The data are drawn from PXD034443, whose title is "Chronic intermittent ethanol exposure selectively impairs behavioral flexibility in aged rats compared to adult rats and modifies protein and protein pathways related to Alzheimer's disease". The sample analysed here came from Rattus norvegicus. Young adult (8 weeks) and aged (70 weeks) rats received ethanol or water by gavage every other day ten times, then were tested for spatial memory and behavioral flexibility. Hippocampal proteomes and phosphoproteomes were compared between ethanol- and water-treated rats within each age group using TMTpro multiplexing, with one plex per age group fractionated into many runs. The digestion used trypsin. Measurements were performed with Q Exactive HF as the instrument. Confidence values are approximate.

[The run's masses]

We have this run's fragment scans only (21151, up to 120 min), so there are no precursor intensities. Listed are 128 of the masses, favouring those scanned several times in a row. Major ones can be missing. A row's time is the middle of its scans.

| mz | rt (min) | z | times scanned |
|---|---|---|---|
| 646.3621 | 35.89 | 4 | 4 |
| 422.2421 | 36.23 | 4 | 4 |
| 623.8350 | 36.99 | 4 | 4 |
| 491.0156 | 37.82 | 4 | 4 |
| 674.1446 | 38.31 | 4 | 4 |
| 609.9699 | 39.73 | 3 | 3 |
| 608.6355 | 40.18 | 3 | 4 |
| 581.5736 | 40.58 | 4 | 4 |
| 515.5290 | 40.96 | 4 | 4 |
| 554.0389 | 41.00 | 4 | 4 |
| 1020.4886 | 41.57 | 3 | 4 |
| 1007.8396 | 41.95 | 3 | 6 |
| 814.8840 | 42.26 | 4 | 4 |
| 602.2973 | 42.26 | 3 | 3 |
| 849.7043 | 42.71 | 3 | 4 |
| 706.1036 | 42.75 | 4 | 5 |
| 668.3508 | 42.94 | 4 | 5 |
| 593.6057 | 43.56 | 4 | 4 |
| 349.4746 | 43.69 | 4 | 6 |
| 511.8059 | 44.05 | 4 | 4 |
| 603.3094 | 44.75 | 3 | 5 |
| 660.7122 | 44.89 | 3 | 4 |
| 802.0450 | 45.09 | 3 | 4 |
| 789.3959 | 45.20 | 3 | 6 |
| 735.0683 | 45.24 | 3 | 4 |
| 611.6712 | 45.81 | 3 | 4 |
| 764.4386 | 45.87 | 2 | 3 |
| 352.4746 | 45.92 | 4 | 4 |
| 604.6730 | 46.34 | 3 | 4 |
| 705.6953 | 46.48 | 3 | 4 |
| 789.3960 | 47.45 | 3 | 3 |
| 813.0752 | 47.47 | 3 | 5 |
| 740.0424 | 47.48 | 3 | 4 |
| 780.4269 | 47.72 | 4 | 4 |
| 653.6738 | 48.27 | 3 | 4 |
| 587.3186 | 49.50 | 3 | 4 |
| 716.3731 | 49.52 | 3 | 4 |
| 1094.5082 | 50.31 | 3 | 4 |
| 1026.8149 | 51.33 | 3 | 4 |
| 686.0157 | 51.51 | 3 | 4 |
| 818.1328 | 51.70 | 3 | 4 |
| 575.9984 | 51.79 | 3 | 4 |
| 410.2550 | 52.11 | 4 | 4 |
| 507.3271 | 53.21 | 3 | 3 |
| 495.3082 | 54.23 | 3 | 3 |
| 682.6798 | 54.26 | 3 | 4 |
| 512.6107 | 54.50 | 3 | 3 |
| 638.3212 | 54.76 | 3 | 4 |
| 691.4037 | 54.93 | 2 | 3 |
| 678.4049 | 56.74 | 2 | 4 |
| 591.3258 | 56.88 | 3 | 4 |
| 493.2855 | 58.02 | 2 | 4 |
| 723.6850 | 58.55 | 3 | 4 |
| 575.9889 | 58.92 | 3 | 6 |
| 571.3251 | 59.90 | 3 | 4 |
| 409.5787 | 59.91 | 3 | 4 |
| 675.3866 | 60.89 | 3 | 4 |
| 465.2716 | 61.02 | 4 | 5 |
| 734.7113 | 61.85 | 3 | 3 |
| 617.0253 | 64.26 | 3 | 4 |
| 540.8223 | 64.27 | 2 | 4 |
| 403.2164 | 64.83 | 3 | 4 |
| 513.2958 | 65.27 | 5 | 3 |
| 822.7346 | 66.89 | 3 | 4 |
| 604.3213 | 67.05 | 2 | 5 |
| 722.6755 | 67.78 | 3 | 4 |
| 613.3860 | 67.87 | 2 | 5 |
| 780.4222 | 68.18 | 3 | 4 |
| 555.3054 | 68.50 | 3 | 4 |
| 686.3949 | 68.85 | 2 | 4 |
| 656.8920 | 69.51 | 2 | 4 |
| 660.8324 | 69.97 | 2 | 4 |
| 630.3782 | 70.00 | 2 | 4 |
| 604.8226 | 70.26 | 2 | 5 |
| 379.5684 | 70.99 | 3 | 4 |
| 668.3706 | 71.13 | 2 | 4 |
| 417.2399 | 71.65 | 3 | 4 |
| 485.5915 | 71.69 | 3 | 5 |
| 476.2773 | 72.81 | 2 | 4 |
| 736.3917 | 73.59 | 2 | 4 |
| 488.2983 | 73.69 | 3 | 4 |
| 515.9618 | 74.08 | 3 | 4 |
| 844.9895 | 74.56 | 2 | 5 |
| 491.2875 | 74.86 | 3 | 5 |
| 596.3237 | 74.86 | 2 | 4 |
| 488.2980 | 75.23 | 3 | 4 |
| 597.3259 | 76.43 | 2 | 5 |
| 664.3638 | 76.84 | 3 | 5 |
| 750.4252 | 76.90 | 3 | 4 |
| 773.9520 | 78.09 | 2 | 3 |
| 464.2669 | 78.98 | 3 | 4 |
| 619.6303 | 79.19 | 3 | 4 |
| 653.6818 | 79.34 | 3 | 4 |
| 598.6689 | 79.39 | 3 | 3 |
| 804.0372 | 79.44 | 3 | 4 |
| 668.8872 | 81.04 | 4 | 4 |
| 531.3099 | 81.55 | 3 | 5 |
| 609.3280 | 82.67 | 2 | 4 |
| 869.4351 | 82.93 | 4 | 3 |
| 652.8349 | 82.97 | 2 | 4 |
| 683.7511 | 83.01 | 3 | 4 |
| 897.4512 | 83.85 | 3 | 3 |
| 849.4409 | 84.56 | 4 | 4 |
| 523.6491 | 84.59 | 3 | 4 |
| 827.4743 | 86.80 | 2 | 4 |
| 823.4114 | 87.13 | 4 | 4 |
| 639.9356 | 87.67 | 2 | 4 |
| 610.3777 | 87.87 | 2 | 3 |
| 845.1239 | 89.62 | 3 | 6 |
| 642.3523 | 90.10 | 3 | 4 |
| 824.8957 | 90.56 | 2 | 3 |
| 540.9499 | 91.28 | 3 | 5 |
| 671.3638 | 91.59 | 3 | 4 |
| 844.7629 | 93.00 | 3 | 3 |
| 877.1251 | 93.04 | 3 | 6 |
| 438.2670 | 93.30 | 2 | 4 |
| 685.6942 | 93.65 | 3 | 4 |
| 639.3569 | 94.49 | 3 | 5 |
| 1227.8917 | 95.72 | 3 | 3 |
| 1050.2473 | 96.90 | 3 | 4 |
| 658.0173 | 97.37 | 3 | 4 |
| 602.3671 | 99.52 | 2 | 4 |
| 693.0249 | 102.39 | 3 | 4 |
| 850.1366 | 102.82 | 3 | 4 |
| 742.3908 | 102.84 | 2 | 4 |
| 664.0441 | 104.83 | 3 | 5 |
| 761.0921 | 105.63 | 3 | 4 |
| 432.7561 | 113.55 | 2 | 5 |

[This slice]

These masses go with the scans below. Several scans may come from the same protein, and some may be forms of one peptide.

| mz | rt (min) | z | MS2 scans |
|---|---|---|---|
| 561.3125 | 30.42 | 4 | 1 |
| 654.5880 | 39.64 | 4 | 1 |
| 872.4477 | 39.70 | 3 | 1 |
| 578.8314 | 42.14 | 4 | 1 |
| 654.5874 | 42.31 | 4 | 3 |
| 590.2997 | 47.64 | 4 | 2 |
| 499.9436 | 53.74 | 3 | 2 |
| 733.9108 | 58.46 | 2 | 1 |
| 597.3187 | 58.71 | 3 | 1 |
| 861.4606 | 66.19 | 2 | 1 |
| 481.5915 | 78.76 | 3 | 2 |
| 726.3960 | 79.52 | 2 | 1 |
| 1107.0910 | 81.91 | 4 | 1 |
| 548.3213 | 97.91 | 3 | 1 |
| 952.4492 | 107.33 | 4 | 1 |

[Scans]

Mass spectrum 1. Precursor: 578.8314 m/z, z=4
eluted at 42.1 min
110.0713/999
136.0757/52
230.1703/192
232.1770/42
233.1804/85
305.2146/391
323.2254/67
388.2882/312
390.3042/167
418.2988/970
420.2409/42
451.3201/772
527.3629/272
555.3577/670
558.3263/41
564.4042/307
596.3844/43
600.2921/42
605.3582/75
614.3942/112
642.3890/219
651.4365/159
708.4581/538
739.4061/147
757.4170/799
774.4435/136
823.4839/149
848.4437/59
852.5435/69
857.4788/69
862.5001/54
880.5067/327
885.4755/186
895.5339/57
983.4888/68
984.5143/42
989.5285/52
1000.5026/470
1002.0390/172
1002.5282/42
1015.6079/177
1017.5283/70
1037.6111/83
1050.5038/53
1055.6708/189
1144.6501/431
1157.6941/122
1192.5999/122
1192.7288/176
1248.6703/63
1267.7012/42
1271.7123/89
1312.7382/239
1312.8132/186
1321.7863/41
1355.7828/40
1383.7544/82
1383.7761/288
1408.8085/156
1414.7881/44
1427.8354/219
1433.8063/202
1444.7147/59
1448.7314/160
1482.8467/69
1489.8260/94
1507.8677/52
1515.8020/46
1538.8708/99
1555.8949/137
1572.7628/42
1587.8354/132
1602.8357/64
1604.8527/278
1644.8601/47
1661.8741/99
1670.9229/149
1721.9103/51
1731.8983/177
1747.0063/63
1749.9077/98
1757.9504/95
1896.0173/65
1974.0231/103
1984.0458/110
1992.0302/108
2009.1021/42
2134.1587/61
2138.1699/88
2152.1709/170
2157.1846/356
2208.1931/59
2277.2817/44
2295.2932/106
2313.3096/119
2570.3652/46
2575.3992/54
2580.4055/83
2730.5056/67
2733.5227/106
Ions assigned: [(110.0713, "immonium H"), (305.2146, "whole tag"), (390.3042, "a1"), (418.2988, "b1"), (451.3201, "y1"), (527.3629, "a2"), (555.3577, "b2"), (564.4042, "y2"), (605.3582, "DK(+304.21)G internal"), (614.3942, "a3"), (642.3890, "b3"), (651.4365, "y3"), (708.4581, "y4"), (739.4061, "b4-H2O"), (757.4170, "b4"), (823.4839, "y5"), (857.4788, "a5"), (862.5001, "y6-H2O"), (880.5067, "y6"), (885.4755, "b5"), (1000.5026, "b6"), (1312.8132, "y7"), (1414.7881, "b7-H2O"), (1427.8354, "y8"), (1489.8260, "b8"), (1538.8708, "y9-NH3"), (1555.8949, "y9"), (1587.8354, "b9-NH3"), (1604.8527, "b9"), (1644.8601, "b10-NH3"), (1661.8741, "b10"), (1670.9229, "y10"), (1757.9504, "y11")]
Leading candidate: (+304.21)-LHSDQDK(+304.21)GDGSLK(+304.21)
Confidence: firm, 99%
From: Cadherin 10 (Cdh10, F1LR98)

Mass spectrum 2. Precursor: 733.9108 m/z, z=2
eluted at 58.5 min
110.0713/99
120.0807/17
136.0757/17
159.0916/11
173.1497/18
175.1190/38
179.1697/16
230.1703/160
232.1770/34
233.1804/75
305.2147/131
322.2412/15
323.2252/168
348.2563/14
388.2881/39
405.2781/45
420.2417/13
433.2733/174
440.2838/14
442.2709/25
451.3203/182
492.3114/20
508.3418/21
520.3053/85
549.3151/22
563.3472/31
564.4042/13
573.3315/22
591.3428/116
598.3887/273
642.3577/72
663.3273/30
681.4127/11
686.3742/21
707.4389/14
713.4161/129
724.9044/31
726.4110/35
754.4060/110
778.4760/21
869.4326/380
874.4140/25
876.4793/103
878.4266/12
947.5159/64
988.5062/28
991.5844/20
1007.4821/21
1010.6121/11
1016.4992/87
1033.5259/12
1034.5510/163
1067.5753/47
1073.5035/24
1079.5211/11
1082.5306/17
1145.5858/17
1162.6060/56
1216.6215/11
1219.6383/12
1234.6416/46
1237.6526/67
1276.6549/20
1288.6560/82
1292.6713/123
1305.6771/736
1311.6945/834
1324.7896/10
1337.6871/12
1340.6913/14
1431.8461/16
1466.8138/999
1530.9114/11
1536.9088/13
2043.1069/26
Ions assigned: [(120.0807, "immonium F"), (136.0757, "immonium Y"), (305.2147, "whole tag"), (405.2781, "a1"), (433.2733, "b1"), (451.3203, "y1"), (492.3114, "a2"), (520.3053, "b2"), (563.3472, "a3"), (573.3315, "b3-H2O"), (591.3428, "b3"), (598.3887, "y2"), (713.4161, "y3"), (724.9044, "p-H2O^2"), (726.4110, "a4"), (754.4060, "b4"), (869.4326, "b5"), (876.4793, "y4"), (947.5159, "y5"), (988.5062, "a6"), (1016.4992, "b6"), (1034.5510, "y6"), (1466.8138, "p")]
Leading candidate: (+304.21)-QSAYDFK(+304.21)
Confidence: firm, 99%
From: non-specific serine/threonine protein kinase (Stk25, A0A8I5ZQ80)

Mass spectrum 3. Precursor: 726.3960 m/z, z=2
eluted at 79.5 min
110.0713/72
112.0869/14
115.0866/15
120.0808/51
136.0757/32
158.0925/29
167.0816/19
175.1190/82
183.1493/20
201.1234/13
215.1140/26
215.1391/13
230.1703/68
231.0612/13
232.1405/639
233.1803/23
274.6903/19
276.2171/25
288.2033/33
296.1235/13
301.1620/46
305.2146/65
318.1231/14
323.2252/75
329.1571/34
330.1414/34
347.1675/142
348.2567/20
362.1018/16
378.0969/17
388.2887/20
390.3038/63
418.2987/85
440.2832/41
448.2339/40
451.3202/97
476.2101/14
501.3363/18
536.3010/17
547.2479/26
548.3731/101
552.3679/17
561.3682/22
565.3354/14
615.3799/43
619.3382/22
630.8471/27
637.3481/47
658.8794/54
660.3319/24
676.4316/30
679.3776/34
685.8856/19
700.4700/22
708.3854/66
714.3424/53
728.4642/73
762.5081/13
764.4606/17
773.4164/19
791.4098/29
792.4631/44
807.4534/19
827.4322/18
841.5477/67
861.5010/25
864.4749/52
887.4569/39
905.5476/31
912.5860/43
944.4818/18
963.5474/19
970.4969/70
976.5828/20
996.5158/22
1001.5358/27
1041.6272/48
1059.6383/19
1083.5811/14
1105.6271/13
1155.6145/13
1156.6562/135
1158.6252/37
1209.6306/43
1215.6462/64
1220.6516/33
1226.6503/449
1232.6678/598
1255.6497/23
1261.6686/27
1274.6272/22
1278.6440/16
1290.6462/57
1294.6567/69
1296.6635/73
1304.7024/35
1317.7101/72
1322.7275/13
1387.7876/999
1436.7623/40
Ions assigned: no assignments
Leading candidate: unassigned

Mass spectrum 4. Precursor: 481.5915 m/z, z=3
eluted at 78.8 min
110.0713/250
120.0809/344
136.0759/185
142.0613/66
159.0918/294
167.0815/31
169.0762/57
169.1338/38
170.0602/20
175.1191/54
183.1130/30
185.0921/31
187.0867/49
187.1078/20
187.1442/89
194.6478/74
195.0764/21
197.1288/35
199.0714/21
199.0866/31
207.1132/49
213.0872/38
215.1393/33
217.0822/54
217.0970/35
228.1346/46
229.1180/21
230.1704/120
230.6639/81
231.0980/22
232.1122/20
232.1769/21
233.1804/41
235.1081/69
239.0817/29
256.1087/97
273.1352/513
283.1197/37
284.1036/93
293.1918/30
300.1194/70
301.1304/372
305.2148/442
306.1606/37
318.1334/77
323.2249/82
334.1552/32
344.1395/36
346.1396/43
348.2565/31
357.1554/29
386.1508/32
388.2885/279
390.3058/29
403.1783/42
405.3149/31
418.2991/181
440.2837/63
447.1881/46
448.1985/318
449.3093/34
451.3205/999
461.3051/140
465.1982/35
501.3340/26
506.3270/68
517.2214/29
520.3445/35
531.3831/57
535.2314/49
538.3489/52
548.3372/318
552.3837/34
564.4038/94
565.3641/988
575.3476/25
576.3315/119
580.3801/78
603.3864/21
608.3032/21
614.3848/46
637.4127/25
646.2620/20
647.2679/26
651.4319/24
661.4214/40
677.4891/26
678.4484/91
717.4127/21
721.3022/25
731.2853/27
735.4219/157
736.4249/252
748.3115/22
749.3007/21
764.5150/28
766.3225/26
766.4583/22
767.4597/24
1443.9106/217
Ions assigned: [(120.0809, "immonium F"), (159.0918, "immonium W"), (187.1442, "TL-CO internal"), (197.1288, "TL-H2O internal"), (199.0714, "SE-H2O internal"), (207.1132, "FS-CO internal"), (213.0872, "ET-H2O internal"), (215.1393, "TL internal"), (217.0822, "SE internal"), (217.0970, "FS-H2O internal"), (228.1346, "LN internal"), (231.0980, "ET internal"), (235.1081, "FS internal"), (273.1352, "a2"), (283.1197, "b2-H2O"), (284.1036, "b2-NH3"), (301.1304, "b2"), (305.2148, "whole tag"), (306.1606, "WF-CO internal"), (334.1552, "WF internal"), (448.1985, "b3"), (451.3205, "y1"), (465.1982, "FSET internal"), (517.2214, "b4-H2O"), (535.2314, "b4"), (548.3372, "y2-NH3"), (565.3641, "y2"), (646.2620, "b5-H2O"), (661.4214, "y3-NH3"), (678.4484, "y3")]
Leading candidate: NWFSETLNK(+304.21)
Confidence: firm, 99%
From: Apolipoprotein C-I (Apoc1, P19939)

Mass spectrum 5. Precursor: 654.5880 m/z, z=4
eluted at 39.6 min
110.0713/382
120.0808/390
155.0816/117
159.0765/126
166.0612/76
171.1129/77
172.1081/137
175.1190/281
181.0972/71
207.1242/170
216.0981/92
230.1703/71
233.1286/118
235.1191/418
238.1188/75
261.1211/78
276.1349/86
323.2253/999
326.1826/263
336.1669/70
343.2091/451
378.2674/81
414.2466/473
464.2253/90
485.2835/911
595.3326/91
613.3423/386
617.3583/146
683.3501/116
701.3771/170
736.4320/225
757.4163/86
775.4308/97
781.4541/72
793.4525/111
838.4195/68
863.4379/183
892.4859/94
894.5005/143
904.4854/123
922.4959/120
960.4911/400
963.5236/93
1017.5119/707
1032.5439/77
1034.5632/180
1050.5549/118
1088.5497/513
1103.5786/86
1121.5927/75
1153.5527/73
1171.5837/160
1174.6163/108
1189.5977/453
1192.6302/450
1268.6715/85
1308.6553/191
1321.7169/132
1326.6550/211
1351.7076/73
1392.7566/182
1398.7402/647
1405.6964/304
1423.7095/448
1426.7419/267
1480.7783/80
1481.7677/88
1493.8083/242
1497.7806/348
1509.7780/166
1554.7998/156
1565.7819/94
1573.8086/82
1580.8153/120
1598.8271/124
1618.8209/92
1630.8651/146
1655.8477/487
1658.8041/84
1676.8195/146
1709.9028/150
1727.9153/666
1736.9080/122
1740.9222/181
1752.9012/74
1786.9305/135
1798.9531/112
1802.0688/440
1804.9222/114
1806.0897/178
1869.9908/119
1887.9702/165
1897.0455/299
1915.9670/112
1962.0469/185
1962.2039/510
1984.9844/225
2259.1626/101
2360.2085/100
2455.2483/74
Ions assigned: [(110.0713, "immonium H"), (120.0808, "immonium F"), (155.0816, "GP internal"), (159.0765, "TG internal"), (172.1081, "y3^2"), (175.1190, "y1"), (207.1242, "PH-CO internal"), (216.0981, "SQ internal"), (235.1191, "PH internal"), (276.1349, "FQ internal"), (326.1826, "y3-NH3"), (336.1669, "PHT internal"), (343.2091, "y3"), (378.2674, "a1"), (414.2466, "y4"), (464.2253, "PHTAG internal"), (485.2835, "y5"), (613.3423, "y6"), (683.3501, "y7-NH3"), (757.4163, "b6-H2O"), (775.4308, "b6"), (838.4195, "y17-H2O^2"), (863.4379, "y8"), (894.5005, "a7"), (904.4854, "b7-H2O"), (922.4959, "b7"), (960.4911, "y9"), (1017.5119, "y10"), (1032.5439, "b8-H2O"), (1050.5549, "b8"), (1088.5497, "y11"), (1103.5786, "b9-H2O"), (1121.5927, "b9"), (1171.5837, "y12-H2O"), (1174.6163, "b10-H2O"), (1189.5977, "y12"), (1192.6302, "b10"), (1308.6553, "y13-H2O"), (1326.6550, "y13"), (1398.7402, "a12"), (1405.6964, "y14-H2O"), (1423.7095, "y14"), (1426.7419, "b12"), (1509.7780, "b13-H2O"), (1565.7819, "y16"), (1580.8153, "b14-H2O"), (1598.8271, "b14"), (1655.8477, "b15"), (1676.8195, "y17-NH3"), (1752.9012, "b16"), (1887.9702, "a17"), (1915.9670, "b17"), (1984.9844, "b18-H2O")]
Leading candidate: (+304.21)-TGPTGGFQAAPHTAGPYSQAAPAR
Confidence: firm, 98%
From: Rabphilin-3A (Rph3a, P47709)

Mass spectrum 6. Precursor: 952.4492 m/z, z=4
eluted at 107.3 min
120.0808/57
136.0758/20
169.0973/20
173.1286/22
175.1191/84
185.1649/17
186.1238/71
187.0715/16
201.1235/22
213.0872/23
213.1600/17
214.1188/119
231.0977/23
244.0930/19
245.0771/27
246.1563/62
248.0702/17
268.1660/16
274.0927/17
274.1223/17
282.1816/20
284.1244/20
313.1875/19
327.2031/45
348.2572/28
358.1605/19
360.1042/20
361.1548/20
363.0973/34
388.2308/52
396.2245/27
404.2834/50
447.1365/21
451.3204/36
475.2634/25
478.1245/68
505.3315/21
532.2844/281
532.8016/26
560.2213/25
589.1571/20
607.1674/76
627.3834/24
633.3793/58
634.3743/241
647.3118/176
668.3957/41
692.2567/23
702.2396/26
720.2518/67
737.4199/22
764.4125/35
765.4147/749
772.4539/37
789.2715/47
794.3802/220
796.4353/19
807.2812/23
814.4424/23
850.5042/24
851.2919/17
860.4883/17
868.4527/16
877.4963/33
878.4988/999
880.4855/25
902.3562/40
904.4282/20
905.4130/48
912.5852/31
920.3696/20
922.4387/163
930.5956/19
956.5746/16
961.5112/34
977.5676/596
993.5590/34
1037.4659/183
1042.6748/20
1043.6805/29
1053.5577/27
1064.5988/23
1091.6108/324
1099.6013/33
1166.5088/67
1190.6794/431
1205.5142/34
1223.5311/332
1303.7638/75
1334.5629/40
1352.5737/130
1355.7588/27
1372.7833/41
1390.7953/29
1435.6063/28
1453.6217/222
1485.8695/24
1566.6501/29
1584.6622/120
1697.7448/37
Ions assigned: [(120.0808, "immonium F"), (173.1286, "LS-CO internal"), (175.1191, "y1"), (185.1649, "LV-CO internal"), (186.1238, "VN-CO internal"), (187.0715, "EG internal"), (201.1235, "LS internal"), (213.0872, "TE-H2O internal"), (213.1600, "LV internal"), (214.1188, "VN internal"), (231.0977, "TE internal"), (244.0930, "DQ internal"), (245.0771, "DE internal"), (246.1563, "y2"), (248.0702, "C(+57.02)S internal"), (274.1223, "IC(+57.02) internal"), (313.1875, "VNV internal"), (327.2031, "LVN internal"), (358.1605, "DEL internal"), (360.1042, "DDE internal"), (361.1548, "SIC(+57.02) internal"), (363.0973, "C(+57.02)SD internal"), (388.2308, "y4"), (404.2834, "b1"), (447.1365, "SDDE internal"), (475.2634, "y5"), (478.1245, "C(+57.02)SDD internal"), (505.3315, "b2"), (532.2844, "y6"), (634.3743, "b3"), (647.3118, "y7"), (737.4199, "a4"), (765.4147, "b4"), (794.3802, "y8"), (850.5042, "a5"), (860.4883, "b5-H2O"), (878.4988, "b5"), (904.4282, "y9-H2O"), (905.4130, "y9-NH3"), (922.4387, "y9"), (977.5676, "b6"), (1037.4659, "y10"), (1091.6108, "b7"), (1166.5088, "y11"), (1190.6794, "b8"), (1205.5142, "y12-H2O"), (1223.5311, "y12"), (1303.7638, "b9"), (1334.5629, "y13-H2O"), (1352.5737, "y13"), (1372.7833, "b10-H2O"), (1390.7953, "b10"), (1435.6063, "y14-H2O"), (1453.6217, "y14"), (1485.8695, "b11-H2O"), (1566.6501, "y15-H2O"), (1584.6622, "y15"), (1697.7448, "y16")]
Leading candidate: (+304.21)-VTEMLVNVLSIC(+57.02)SDDELMTEGEDQFDGSAAAR
Confidence: firm, 99%
From: a variant or close relative of Serine/threonine-protein phosphatase 2B catalytic subunit beta isoform (Ppp3cb, P20651)

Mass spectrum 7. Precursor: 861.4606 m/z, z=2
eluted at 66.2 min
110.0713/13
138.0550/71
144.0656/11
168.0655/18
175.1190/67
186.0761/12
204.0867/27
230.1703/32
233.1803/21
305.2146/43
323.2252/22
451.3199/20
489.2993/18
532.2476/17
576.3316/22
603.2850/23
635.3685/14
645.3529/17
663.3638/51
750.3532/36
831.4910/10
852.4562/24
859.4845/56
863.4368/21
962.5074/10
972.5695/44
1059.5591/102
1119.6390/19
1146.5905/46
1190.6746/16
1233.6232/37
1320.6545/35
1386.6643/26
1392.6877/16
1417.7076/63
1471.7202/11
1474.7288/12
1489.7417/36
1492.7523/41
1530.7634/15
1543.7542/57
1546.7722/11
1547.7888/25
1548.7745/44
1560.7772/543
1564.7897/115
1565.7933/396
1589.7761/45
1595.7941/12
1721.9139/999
Ions assigned: [(175.1190, "y1"), (305.2146, "whole tag"), (489.2993, "b2"), (532.2476, "y5"), (576.3316, "b3"), (603.2850, "y6"), (635.3685, "a4"), (645.3529, "b4-H2O"), (663.3638, "b4"), (750.3532, "y7"), (831.4910, "a6"), (852.4562, "p-H2O^2"), (859.4845, "b6"), (863.4368, "y8"), (962.5074, "y9"), (972.5695, "b7"), (1059.5591, "y10"), (1119.6390, "b8"), (1146.5905, "y11"), (1190.6746, "b9"), (1233.6232, "y12"), (1320.6545, "y13"), (1530.7634, "b13-NH3"), (1721.9139, "p")]
Leading candidate: (+304.21)-PSSSPVIFAGGQDR
Confidence: firm, 99%
From: a variant or close relative of Poly(rC) binding protein 1 (Pcbp1, A0A8I6AH91)

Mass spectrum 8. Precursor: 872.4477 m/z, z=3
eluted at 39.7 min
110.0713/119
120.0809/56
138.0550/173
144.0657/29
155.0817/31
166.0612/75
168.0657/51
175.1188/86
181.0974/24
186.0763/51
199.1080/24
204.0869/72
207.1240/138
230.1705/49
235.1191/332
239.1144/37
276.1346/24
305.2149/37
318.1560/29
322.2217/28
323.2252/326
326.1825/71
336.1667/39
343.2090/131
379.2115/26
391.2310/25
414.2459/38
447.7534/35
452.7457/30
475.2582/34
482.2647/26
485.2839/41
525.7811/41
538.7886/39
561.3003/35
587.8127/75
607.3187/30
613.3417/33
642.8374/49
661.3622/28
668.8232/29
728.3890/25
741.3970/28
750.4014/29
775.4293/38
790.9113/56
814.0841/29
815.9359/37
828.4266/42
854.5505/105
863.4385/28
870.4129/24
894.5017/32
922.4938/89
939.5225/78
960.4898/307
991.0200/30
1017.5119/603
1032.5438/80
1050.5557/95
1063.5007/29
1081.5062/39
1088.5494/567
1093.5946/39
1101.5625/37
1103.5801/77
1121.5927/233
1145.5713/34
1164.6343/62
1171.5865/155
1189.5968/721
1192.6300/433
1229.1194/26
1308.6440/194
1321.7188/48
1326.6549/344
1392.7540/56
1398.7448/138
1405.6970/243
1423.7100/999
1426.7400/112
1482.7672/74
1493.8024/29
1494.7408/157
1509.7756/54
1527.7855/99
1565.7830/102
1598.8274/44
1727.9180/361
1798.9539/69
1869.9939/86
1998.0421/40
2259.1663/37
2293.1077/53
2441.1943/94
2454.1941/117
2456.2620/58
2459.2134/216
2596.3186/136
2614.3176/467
The same neutral mass as scan 5, in a different charge state and at about the same time. Shared peaks include scan 5's y8, y9, y10, y11, y12, y13, y14 and y16.
Ions assigned: [(110.0713, "immonium H"), (120.0809, "immonium F"), (155.0817, "GP internal"), (175.1188, "y1"), (181.0974, "PT-H2O internal"), (199.1080, "PT internal"), (207.1240, "PH-CO internal"), (235.1191, "PH internal"), (239.1144, "HT internal"), (276.1346, "FQ internal"), (305.2149, "whole tag"), (318.1560, "PHT-H2O internal"), (326.1825, "y3-NH3"), (336.1667, "PHT internal"), (343.2090, "y3"), (414.2459, "y4"), (485.2839, "y5"), (613.3417, "y6"), (775.4293, "b6"), (790.9113, "b14-H2O^2"), (828.4266, "b15^2"), (863.4385, "y8"), (894.5017, "a7"), (922.4938, "b7"), (960.4898, "y9"), (1017.5119, "y10"), (1032.5438, "b8-H2O"), (1050.5557, "b8"), (1088.5494, "y11"), (1093.5946, "a9"), (1103.5801, "b9-H2O"), (1121.5927, "b9"), (1164.6343, "a10"), (1171.5865, "y12-H2O"), (1189.5968, "y12"), (1192.6300, "b10"), (1308.6440, "y13-H2O"), (1326.6549, "y13"), (1398.7448, "a12"), (1405.6970, "y14-H2O"), (1423.7100, "y14"), (1426.7400, "b12"), (1494.7408, "y15"), (1509.7756, "b13-H2O"), (1527.7855, "b13"), (1565.7830, "y16"), (1598.8274, "b14")]
Leading candidate: (+304.21)-TGPTGGFQAAPHTAGPYSQAAPAR
Confidence: firm, 99%
From: Rabphilin-3A (Rph3a, P47709)

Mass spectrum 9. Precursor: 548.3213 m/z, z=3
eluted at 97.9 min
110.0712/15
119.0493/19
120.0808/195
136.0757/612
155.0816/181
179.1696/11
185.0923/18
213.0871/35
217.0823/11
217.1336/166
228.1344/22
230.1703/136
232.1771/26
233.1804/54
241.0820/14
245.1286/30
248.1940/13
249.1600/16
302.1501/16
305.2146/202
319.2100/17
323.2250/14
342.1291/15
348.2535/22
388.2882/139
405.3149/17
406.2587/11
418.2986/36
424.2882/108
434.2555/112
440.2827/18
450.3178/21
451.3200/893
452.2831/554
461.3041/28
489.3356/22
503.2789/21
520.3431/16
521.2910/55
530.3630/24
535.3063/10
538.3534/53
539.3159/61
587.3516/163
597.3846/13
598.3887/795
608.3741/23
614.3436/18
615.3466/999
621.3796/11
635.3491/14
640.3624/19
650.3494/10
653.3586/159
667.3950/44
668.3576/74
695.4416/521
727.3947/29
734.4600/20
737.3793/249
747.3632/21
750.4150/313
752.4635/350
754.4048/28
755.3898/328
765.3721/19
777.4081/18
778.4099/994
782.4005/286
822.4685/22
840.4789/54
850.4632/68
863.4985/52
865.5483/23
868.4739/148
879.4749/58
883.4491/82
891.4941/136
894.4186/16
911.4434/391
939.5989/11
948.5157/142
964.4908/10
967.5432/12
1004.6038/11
Ions assigned: [(120.0808, "immonium F"), (136.0757, "immonium Y"), (155.0816, "GP internal"), (217.1336, "PF-CO internal"), (245.1286, "PF internal"), (302.1501, "GPF internal"), (305.2146, "whole tag"), (424.2882, "a1"), (451.3200, "y1"), (452.2831, "b1"), (587.3516, "a2"), (598.3887, "y2"), (615.3466, "b2"), (695.4416, "y3"), (750.4150, "a3"), (752.4635, "y4"), (778.4099, "b3"), (863.4985, "a4"), (865.5483, "y5"), (891.4941, "b4"), (948.5157, "b5")]
Leading candidate: (+304.21)-FYYLGPFK(+304.21)
Confidence: firm, 99%
From: Cadherin 10 (Cdh10, F1LR98)

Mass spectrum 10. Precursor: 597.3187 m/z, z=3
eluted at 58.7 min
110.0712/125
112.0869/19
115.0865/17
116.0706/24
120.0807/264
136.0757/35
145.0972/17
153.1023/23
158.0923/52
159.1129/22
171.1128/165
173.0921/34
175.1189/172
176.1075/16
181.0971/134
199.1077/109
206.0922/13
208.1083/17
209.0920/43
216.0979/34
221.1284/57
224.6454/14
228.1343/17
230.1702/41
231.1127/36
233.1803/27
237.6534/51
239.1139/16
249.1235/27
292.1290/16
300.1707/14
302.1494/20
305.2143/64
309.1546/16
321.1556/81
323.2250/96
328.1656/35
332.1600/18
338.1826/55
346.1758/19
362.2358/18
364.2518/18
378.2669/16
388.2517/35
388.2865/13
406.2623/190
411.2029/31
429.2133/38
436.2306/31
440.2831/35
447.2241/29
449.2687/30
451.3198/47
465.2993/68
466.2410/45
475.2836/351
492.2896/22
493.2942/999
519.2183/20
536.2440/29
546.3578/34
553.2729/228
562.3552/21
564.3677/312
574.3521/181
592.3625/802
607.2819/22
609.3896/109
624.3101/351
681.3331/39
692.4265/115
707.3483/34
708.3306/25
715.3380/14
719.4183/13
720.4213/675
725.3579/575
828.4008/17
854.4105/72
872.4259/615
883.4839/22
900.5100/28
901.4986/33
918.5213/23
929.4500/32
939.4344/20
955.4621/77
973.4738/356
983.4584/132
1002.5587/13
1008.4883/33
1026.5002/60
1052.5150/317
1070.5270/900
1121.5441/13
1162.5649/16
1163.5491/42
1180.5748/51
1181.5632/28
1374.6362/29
Ions assigned: [(112.0869, "immonium R-NH3"), (120.0807, "immonium F"), (136.0757, "immonium Y"), (145.0972, "TA-CO internal"), (158.0923, "y1-NH3"), (171.1128, "PT-CO internal"), (173.0921, "TA internal"), (175.1189, "y1"), (181.0971, "PT-H2O internal"), (199.1077, "PT internal"), (216.0979, "SQ internal"), (221.1284, "TF-CO internal"), (228.1343, "VQ internal"), (231.1127, "TF-H2O internal"), (249.1235, "TF internal"), (292.1290, "QY internal"), (305.2143, "whole tag"), (321.1556, "y2-NH3"), (328.1656, "PTF-H2O internal"), (338.1826, "y2"), (346.1758, "PTF internal"), (378.2669, "a1"), (406.2623, "b1"), (447.2241, "PTFT internal"), (465.2993, "a2"), (466.2410, "y3"), (475.2836, "b2-H2O"), (493.2942, "b2"), (536.2440, "y4-NH3"), (553.2729, "y4"), (564.3677, "a3"), (574.3521, "b3-H2O"), (592.3625, "b3"), (607.2819, "y5-NH3"), (624.3101, "y5"), (692.4265, "a4"), (707.3483, "y6-H2O"), (708.3306, "y6-NH3"), (720.4213, "b4"), (725.3579, "y6"), (854.4105, "y7-H2O"), (872.4259, "y7"), (900.5100, "b6-H2O"), (901.4986, "b6-NH3"), (918.5213, "b6"), (955.4621, "y8-H2O"), (973.4738, "y8"), (1052.5150, "y9-H2O"), (1070.5270, "y9"), (1180.5748, "y10-H2O"), (1181.5632, "y10-NH3")]
Leading candidate: (+304.21)-TSVQPTFTASQYR
Confidence: firm, 99%
From: E3 ubiquitin-protein ligase UBR4 (Ubr4, Q2TL32)

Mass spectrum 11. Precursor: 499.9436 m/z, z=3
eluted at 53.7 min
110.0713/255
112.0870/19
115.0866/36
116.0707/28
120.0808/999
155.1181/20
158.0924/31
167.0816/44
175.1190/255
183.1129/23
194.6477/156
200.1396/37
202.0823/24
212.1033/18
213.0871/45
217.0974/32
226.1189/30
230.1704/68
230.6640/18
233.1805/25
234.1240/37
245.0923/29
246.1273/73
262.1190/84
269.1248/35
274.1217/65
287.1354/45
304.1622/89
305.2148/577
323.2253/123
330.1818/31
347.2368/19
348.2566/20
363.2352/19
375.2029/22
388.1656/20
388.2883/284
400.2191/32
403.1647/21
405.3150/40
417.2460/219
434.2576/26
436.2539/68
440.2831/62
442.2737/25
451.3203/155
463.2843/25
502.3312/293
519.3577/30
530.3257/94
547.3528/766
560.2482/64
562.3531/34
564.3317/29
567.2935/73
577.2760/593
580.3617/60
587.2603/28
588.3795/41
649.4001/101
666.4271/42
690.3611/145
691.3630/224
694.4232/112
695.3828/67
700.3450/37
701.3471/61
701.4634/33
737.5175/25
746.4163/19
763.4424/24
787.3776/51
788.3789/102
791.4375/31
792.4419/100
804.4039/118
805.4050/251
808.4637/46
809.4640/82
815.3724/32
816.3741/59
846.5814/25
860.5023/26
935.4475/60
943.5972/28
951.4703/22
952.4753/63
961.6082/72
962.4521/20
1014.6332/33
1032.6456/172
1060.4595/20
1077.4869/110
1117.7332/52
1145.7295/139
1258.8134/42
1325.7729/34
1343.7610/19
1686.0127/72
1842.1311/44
Ions assigned: [(112.0870, "immonium R-NH3"), (120.0808, "immonium F"), (158.0924, "y1-NH3"), (175.1190, "y1"), (234.1240, "NF-CO internal"), (246.1273, "IC(+57.02)-CO internal"), (262.1190, "NF internal"), (274.1217, "IC(+57.02) internal"), (287.1354, "y2-NH3"), (304.1622, "y2"), (305.2148, "whole tag"), (375.2029, "FNI internal"), (388.1656, "NIC(+57.02) internal"), (400.2191, "y3-NH3"), (403.1647, "C(+57.02)LE internal"), (405.3150, "a1"), (417.2460, "y3"), (519.3577, "a2"), (530.3257, "b2-NH3"), (547.3528, "b2"), (560.2482, "y4-NH3"), (577.2760, "y4"), (666.4271, "a3"), (690.3611, "y5"), (694.4232, "b3"), (787.3776, "y6-NH3"), (791.4375, "b4-NH3"), (804.4039, "y6"), (808.4637, "b4"), (951.4703, "y7")]
Leading candidate: K(+304.21)NFNIC(+57.02)LER
Confidence: good, 95%
From: Rabphilin-3A (Rph3a, P47709)

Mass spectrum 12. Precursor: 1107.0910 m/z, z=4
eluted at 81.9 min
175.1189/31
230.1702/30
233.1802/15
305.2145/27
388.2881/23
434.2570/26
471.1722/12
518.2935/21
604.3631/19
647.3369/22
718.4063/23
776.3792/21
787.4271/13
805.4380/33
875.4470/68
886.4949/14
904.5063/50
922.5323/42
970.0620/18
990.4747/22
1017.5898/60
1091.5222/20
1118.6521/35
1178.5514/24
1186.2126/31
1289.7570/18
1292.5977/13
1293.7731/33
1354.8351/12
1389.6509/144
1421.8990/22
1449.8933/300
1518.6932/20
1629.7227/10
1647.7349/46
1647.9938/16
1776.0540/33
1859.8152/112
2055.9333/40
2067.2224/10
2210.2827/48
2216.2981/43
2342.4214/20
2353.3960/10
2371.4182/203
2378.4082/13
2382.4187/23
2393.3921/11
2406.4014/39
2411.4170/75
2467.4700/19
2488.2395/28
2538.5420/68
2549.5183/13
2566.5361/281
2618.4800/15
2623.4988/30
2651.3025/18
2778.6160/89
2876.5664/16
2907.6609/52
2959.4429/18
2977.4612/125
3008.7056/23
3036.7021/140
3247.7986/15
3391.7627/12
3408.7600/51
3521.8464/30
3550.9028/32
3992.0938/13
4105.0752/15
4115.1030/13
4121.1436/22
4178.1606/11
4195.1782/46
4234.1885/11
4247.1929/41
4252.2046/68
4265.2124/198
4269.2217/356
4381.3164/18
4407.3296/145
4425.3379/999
Ions assigned: no assignments
Leading candidate: unknown

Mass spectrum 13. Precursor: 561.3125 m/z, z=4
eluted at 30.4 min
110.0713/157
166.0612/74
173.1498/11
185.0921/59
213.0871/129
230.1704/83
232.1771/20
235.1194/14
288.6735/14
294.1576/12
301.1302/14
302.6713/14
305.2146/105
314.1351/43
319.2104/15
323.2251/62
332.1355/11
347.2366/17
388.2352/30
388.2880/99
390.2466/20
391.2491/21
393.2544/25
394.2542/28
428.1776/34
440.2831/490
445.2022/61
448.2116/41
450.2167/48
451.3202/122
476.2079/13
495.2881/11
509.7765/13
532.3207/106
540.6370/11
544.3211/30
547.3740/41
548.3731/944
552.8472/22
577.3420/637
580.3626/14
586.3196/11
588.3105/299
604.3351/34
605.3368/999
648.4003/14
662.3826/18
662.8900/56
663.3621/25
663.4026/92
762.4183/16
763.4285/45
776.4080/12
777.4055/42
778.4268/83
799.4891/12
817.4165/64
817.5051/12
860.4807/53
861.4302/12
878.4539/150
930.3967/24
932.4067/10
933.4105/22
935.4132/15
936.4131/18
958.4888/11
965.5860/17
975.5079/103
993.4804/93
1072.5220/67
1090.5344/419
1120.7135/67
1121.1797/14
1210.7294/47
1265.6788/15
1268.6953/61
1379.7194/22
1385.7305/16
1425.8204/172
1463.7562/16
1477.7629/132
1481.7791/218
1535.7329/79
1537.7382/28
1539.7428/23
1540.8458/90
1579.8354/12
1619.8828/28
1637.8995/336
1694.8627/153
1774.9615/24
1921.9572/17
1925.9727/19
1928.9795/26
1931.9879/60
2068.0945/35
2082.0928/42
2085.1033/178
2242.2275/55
Ions assigned: [(110.0713, "immonium H"), (185.0921, "PD-CO internal"), (213.0871, "PD internal"), (235.1194, "HP internal"), (305.2146, "whole tag"), (314.1351, "PDT internal"), (428.1776, "PDTN internal"), (440.2831, "a1"), (451.3202, "y1"), (548.3731, "y2"), (577.3420, "a2"), (605.3368, "b2"), (648.4003, "TNK(+304.21) internal"), (662.3826, "NK(+304.21)D internal"), (662.8900, "y6^2"), (663.3621, "K(+304.21)DD internal"), (663.4026, "y3"), (762.4183, "y8-NH3^2"), (763.4285, "DTNK(+304.21) internal"), (777.4055, "NK(+304.21)DD internal"), (778.4268, "y4"), (817.4165, "b4"), (860.4807, "PDTNK(+304.21) internal"), (975.5079, "PDTNK(+304.21)D internal"), (1210.7294, "y5"), (1425.8204, "y7"), (1540.8458, "y8"), (1579.8354, "b8"), (1619.8828, "y9-H2O"), (1637.8995, "y9"), (1694.8627, "b9"), (1774.9615, "y10"), (2242.2275, "p")]
Leading candidate: (+304.21)-YHPDTNK(+304.21)DDPK(+304.21)
Confidence: firm, 99%
From: DnaJ homolog subfamily A member 3, mitochondrial (Dnaja3, A6K4R9)

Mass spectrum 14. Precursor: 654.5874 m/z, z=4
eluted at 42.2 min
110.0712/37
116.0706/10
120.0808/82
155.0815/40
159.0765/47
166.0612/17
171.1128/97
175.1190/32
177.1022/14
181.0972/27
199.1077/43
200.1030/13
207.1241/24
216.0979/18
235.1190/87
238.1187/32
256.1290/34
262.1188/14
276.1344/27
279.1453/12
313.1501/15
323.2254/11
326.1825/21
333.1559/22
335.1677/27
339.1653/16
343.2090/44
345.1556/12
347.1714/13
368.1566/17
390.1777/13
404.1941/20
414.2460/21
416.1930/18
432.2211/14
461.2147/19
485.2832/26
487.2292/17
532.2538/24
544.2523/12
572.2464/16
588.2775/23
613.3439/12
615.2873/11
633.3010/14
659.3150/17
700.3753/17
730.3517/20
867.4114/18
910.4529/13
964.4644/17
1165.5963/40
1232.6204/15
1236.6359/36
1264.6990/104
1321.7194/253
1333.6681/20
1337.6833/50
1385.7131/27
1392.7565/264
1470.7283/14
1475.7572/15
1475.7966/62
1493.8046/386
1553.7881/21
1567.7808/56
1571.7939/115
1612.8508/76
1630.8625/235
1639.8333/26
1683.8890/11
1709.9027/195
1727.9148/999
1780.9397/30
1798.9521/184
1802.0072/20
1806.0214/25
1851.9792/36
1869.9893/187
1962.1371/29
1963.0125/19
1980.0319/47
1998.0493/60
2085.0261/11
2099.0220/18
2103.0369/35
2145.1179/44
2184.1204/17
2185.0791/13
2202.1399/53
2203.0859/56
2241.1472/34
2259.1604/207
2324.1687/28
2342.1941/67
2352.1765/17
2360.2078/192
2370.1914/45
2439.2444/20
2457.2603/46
The same neutral mass as scan 8, in a different charge state, but 3 min later. The peaks in common include scan 8's y1, y3, y4, y5 and y6.
Ions assigned: [(110.0712, "immonium H"), (120.0808, "immonium F"), (175.1190, "y1"), (326.1825, "y3-NH3"), (343.2090, "y3"), (414.2460, "y4"), (432.2211, "y8^2"), (485.2832, "y5"), (613.3439, "y6"), (700.3753, "y7"), (2185.0791, "b20-NH3"), (2342.1941, "a22"), (2352.1765, "b22-H2O"), (2370.1914, "b22")]
Leading candidate: (+304.21)-TGPTGGFQAAPHTAGPYSQAAPAR
Confidence: good, 90%
From: Rabphilin-3A (Rph3a, P47709)

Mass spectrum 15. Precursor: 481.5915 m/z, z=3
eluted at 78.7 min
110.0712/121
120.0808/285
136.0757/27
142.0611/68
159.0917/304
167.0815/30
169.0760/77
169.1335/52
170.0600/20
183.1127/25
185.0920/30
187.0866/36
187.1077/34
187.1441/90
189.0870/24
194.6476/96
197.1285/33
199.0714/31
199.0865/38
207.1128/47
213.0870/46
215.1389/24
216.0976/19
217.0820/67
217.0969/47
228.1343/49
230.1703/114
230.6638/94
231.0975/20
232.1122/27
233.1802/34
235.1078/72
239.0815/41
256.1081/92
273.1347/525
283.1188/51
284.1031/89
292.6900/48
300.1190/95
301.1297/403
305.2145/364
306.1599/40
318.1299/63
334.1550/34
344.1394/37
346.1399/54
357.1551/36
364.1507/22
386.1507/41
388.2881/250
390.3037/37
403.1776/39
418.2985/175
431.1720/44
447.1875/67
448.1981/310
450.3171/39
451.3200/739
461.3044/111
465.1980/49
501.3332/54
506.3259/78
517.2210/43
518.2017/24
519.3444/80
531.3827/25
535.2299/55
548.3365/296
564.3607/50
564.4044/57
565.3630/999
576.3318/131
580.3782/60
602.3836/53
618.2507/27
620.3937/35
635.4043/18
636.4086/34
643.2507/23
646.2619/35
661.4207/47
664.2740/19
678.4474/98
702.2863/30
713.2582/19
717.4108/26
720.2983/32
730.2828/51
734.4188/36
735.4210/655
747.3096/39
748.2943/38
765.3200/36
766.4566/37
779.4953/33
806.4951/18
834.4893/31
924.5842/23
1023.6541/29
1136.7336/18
The same precursor as scan 4 and at about the same time. The peaks in common include that scan's b2, b3, b4, y1, y2 and y3.
Ions assigned: [(120.0808, "immonium F"), (159.0917, "immonium W"), (187.1441, "TL-CO internal"), (189.0870, "SE-CO internal"), (197.1285, "TL-H2O internal"), (199.0714, "SE-H2O internal"), (207.1128, "FS-CO internal"), (213.0870, "ET-H2O internal"), (215.1389, "TL internal"), (217.0820, "SE internal"), (217.0969, "FS-H2O internal"), (228.1343, "LN internal"), (231.0975, "ET internal"), (235.1078, "FS internal"), (273.1347, "a2"), (283.1188, "b2-H2O"), (284.1031, "b2-NH3"), (300.1190, "SET-H2O internal"), (301.1297, "b2"), (305.2145, "whole tag"), (306.1599, "WF-CO internal"), (318.1299, "SET internal"), (334.1550, "WF internal"), (346.1399, "FSE-H2O internal"), (364.1507, "FSE internal"), (431.1720, "b3-NH3"), (448.1981, "b3"), (451.3200, "y1"), (465.1980, "FSET internal"), (517.2210, "b4-H2O"), (518.2017, "b4-NH3"), (535.2299, "b4"), (548.3365, "y2-NH3"), (565.3630, "y2"), (646.2619, "b5-H2O"), (661.4207, "y3-NH3"), (664.2740, "b5"), (678.4474, "y3"), (747.3096, "b6-H2O"), (748.2943, "b6-NH3"), (765.3200, "b6"), (779.4953, "y4")]
Leading candidate: NWFSETLNK(+304.21)
Confidence: firm, 99%
From: Apolipoprotein C-I (Apoc1, P19939)

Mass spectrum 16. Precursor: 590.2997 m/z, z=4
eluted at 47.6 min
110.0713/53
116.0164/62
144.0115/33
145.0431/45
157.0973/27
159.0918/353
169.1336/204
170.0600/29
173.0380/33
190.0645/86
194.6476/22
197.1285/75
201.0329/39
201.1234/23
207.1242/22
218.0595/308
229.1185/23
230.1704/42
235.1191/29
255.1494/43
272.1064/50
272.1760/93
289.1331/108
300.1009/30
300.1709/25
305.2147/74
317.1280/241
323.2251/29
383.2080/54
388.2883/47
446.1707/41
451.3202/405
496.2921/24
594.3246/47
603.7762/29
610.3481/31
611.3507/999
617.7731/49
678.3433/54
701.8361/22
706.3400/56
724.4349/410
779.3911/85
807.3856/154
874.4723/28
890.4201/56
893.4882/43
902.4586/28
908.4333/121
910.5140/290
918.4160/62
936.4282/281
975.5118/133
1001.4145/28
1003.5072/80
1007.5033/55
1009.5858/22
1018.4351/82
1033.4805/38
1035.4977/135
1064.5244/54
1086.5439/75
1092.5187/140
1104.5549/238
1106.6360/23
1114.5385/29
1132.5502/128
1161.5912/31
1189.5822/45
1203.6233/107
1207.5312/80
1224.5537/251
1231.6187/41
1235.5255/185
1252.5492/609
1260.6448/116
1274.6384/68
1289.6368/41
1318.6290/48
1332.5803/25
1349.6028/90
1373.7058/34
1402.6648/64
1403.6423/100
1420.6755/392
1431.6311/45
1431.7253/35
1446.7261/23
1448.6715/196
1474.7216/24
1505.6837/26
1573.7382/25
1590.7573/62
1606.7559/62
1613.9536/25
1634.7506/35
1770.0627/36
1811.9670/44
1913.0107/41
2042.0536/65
Ions assigned: [(110.0713, "immonium H"), (157.0973, "GV internal"), (159.0918, "immonium W"), (169.1336, "PV-CO internal"), (190.0645, "a2"), (197.1285, "PV internal"), (201.1234, "VE-CO internal"), (207.1242, "PH-CO internal"), (218.0595, "b2"), (229.1185, "VE internal"), (235.1191, "PH internal"), (272.1760, "WL-CO internal"), (289.1331, "a3"), (300.1709, "WL internal"), (305.2147, "whole tag"), (317.1280, "b3"), (383.2080, "PVW internal"), (446.1707, "b4"), (451.3202, "y1"), (496.2921, "PVWL internal"), (594.3246, "y2-NH3"), (611.3507, "y2"), (617.7731, "b11-H2O^2"), (724.4349, "y3"), (893.4882, "y4-NH3"), (910.5140, "y4"), (1001.4145, "b9-NH3"), (1009.5858, "y5"), (1018.4351, "b9"), (1106.6360, "y6"), (1224.5537, "a11"), (1235.5255, "b11-NH3"), (1252.5492, "b11"), (1332.5803, "b12-NH3"), (1349.6028, "b12"), (1420.6755, "a13"), (1431.6311, "b13-NH3"), (1448.6715, "b13"), (1606.7559, "a14"), (1634.7506, "b14"), (1811.9670, "y12"), (1913.0107, "y13"), (2042.0536, "y14")]
Leading candidate: C(+57.02)GVETSNNRPHPVWLC(+57.02)K(+304.21)
Confidence: firm, 99%
From: Rabphilin-3A (Rph3a, P47709)

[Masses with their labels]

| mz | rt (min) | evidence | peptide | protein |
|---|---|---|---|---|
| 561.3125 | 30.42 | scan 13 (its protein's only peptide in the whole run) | (+304.21)-YHPDTNK(+304.21)DDPK(+304.21) | Dnaja3 (rests on one peptide) |
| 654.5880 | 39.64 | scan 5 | (+304.21)-TGPTGGFQAAPHTAGPYSQAAPAR | Rph3a |
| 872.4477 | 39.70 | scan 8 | (+304.21)-TGPTGGFQAAPHTAGPYSQAAPAR | Rph3a |
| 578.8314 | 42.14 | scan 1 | (+304.21)-LHSDQDK(+304.21)GDGSLK(+304.21) | Cdh10 |
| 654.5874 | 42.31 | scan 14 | (+304.21)-TGPTGGFQAAPHTAGPYSQAAPAR | Rph3a |
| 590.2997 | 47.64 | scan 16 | C(+57.02)GVETSNNRPHPVWLC(+57.02)K(+304.21) | Rph3a |
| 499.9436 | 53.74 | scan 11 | K(+304.21)NFNIC(+57.02)LER | Rph3a |
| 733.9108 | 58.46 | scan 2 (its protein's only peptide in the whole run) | (+304.21)-QSAYDFK(+304.21) | Stk25 (rests on one peptide) |
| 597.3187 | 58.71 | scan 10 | (+304.21)-TSVQPTFTASQYR | Ubr4 |
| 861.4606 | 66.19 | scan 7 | (+304.21)-PSSSPVIFAGGQDR | a variant or close relative of Pcbp1 |
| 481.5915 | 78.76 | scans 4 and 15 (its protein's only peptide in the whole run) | NWFSETLNK(+304.21) | Apoc1 (rests on one peptide) |
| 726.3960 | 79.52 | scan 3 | not assigned | - |
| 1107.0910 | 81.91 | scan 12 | not assigned | - |
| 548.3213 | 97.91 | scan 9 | (+304.21)-FYYLGPFK(+304.21) | Cdh10 |
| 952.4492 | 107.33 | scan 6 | (+304.21)-VTEMLVNVLSIC(+57.02)SDDELMTEGEDQFDGSAAAR | a variant or close relative of Ppp3cb |

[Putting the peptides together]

- Scans 1 and 9: 2 peptides of Cadherin 10 (Cdh10, F1LR98). These scans cover residues 78-90 and 359-366 of its 786 residues.
- Scans 5, 8, 11, 14 and 16: 3 peptides of Rabphilin-3A (Rph3a, P47709). These scans cover residues 122-138, 337-360 and 500-508 of its 684 residues.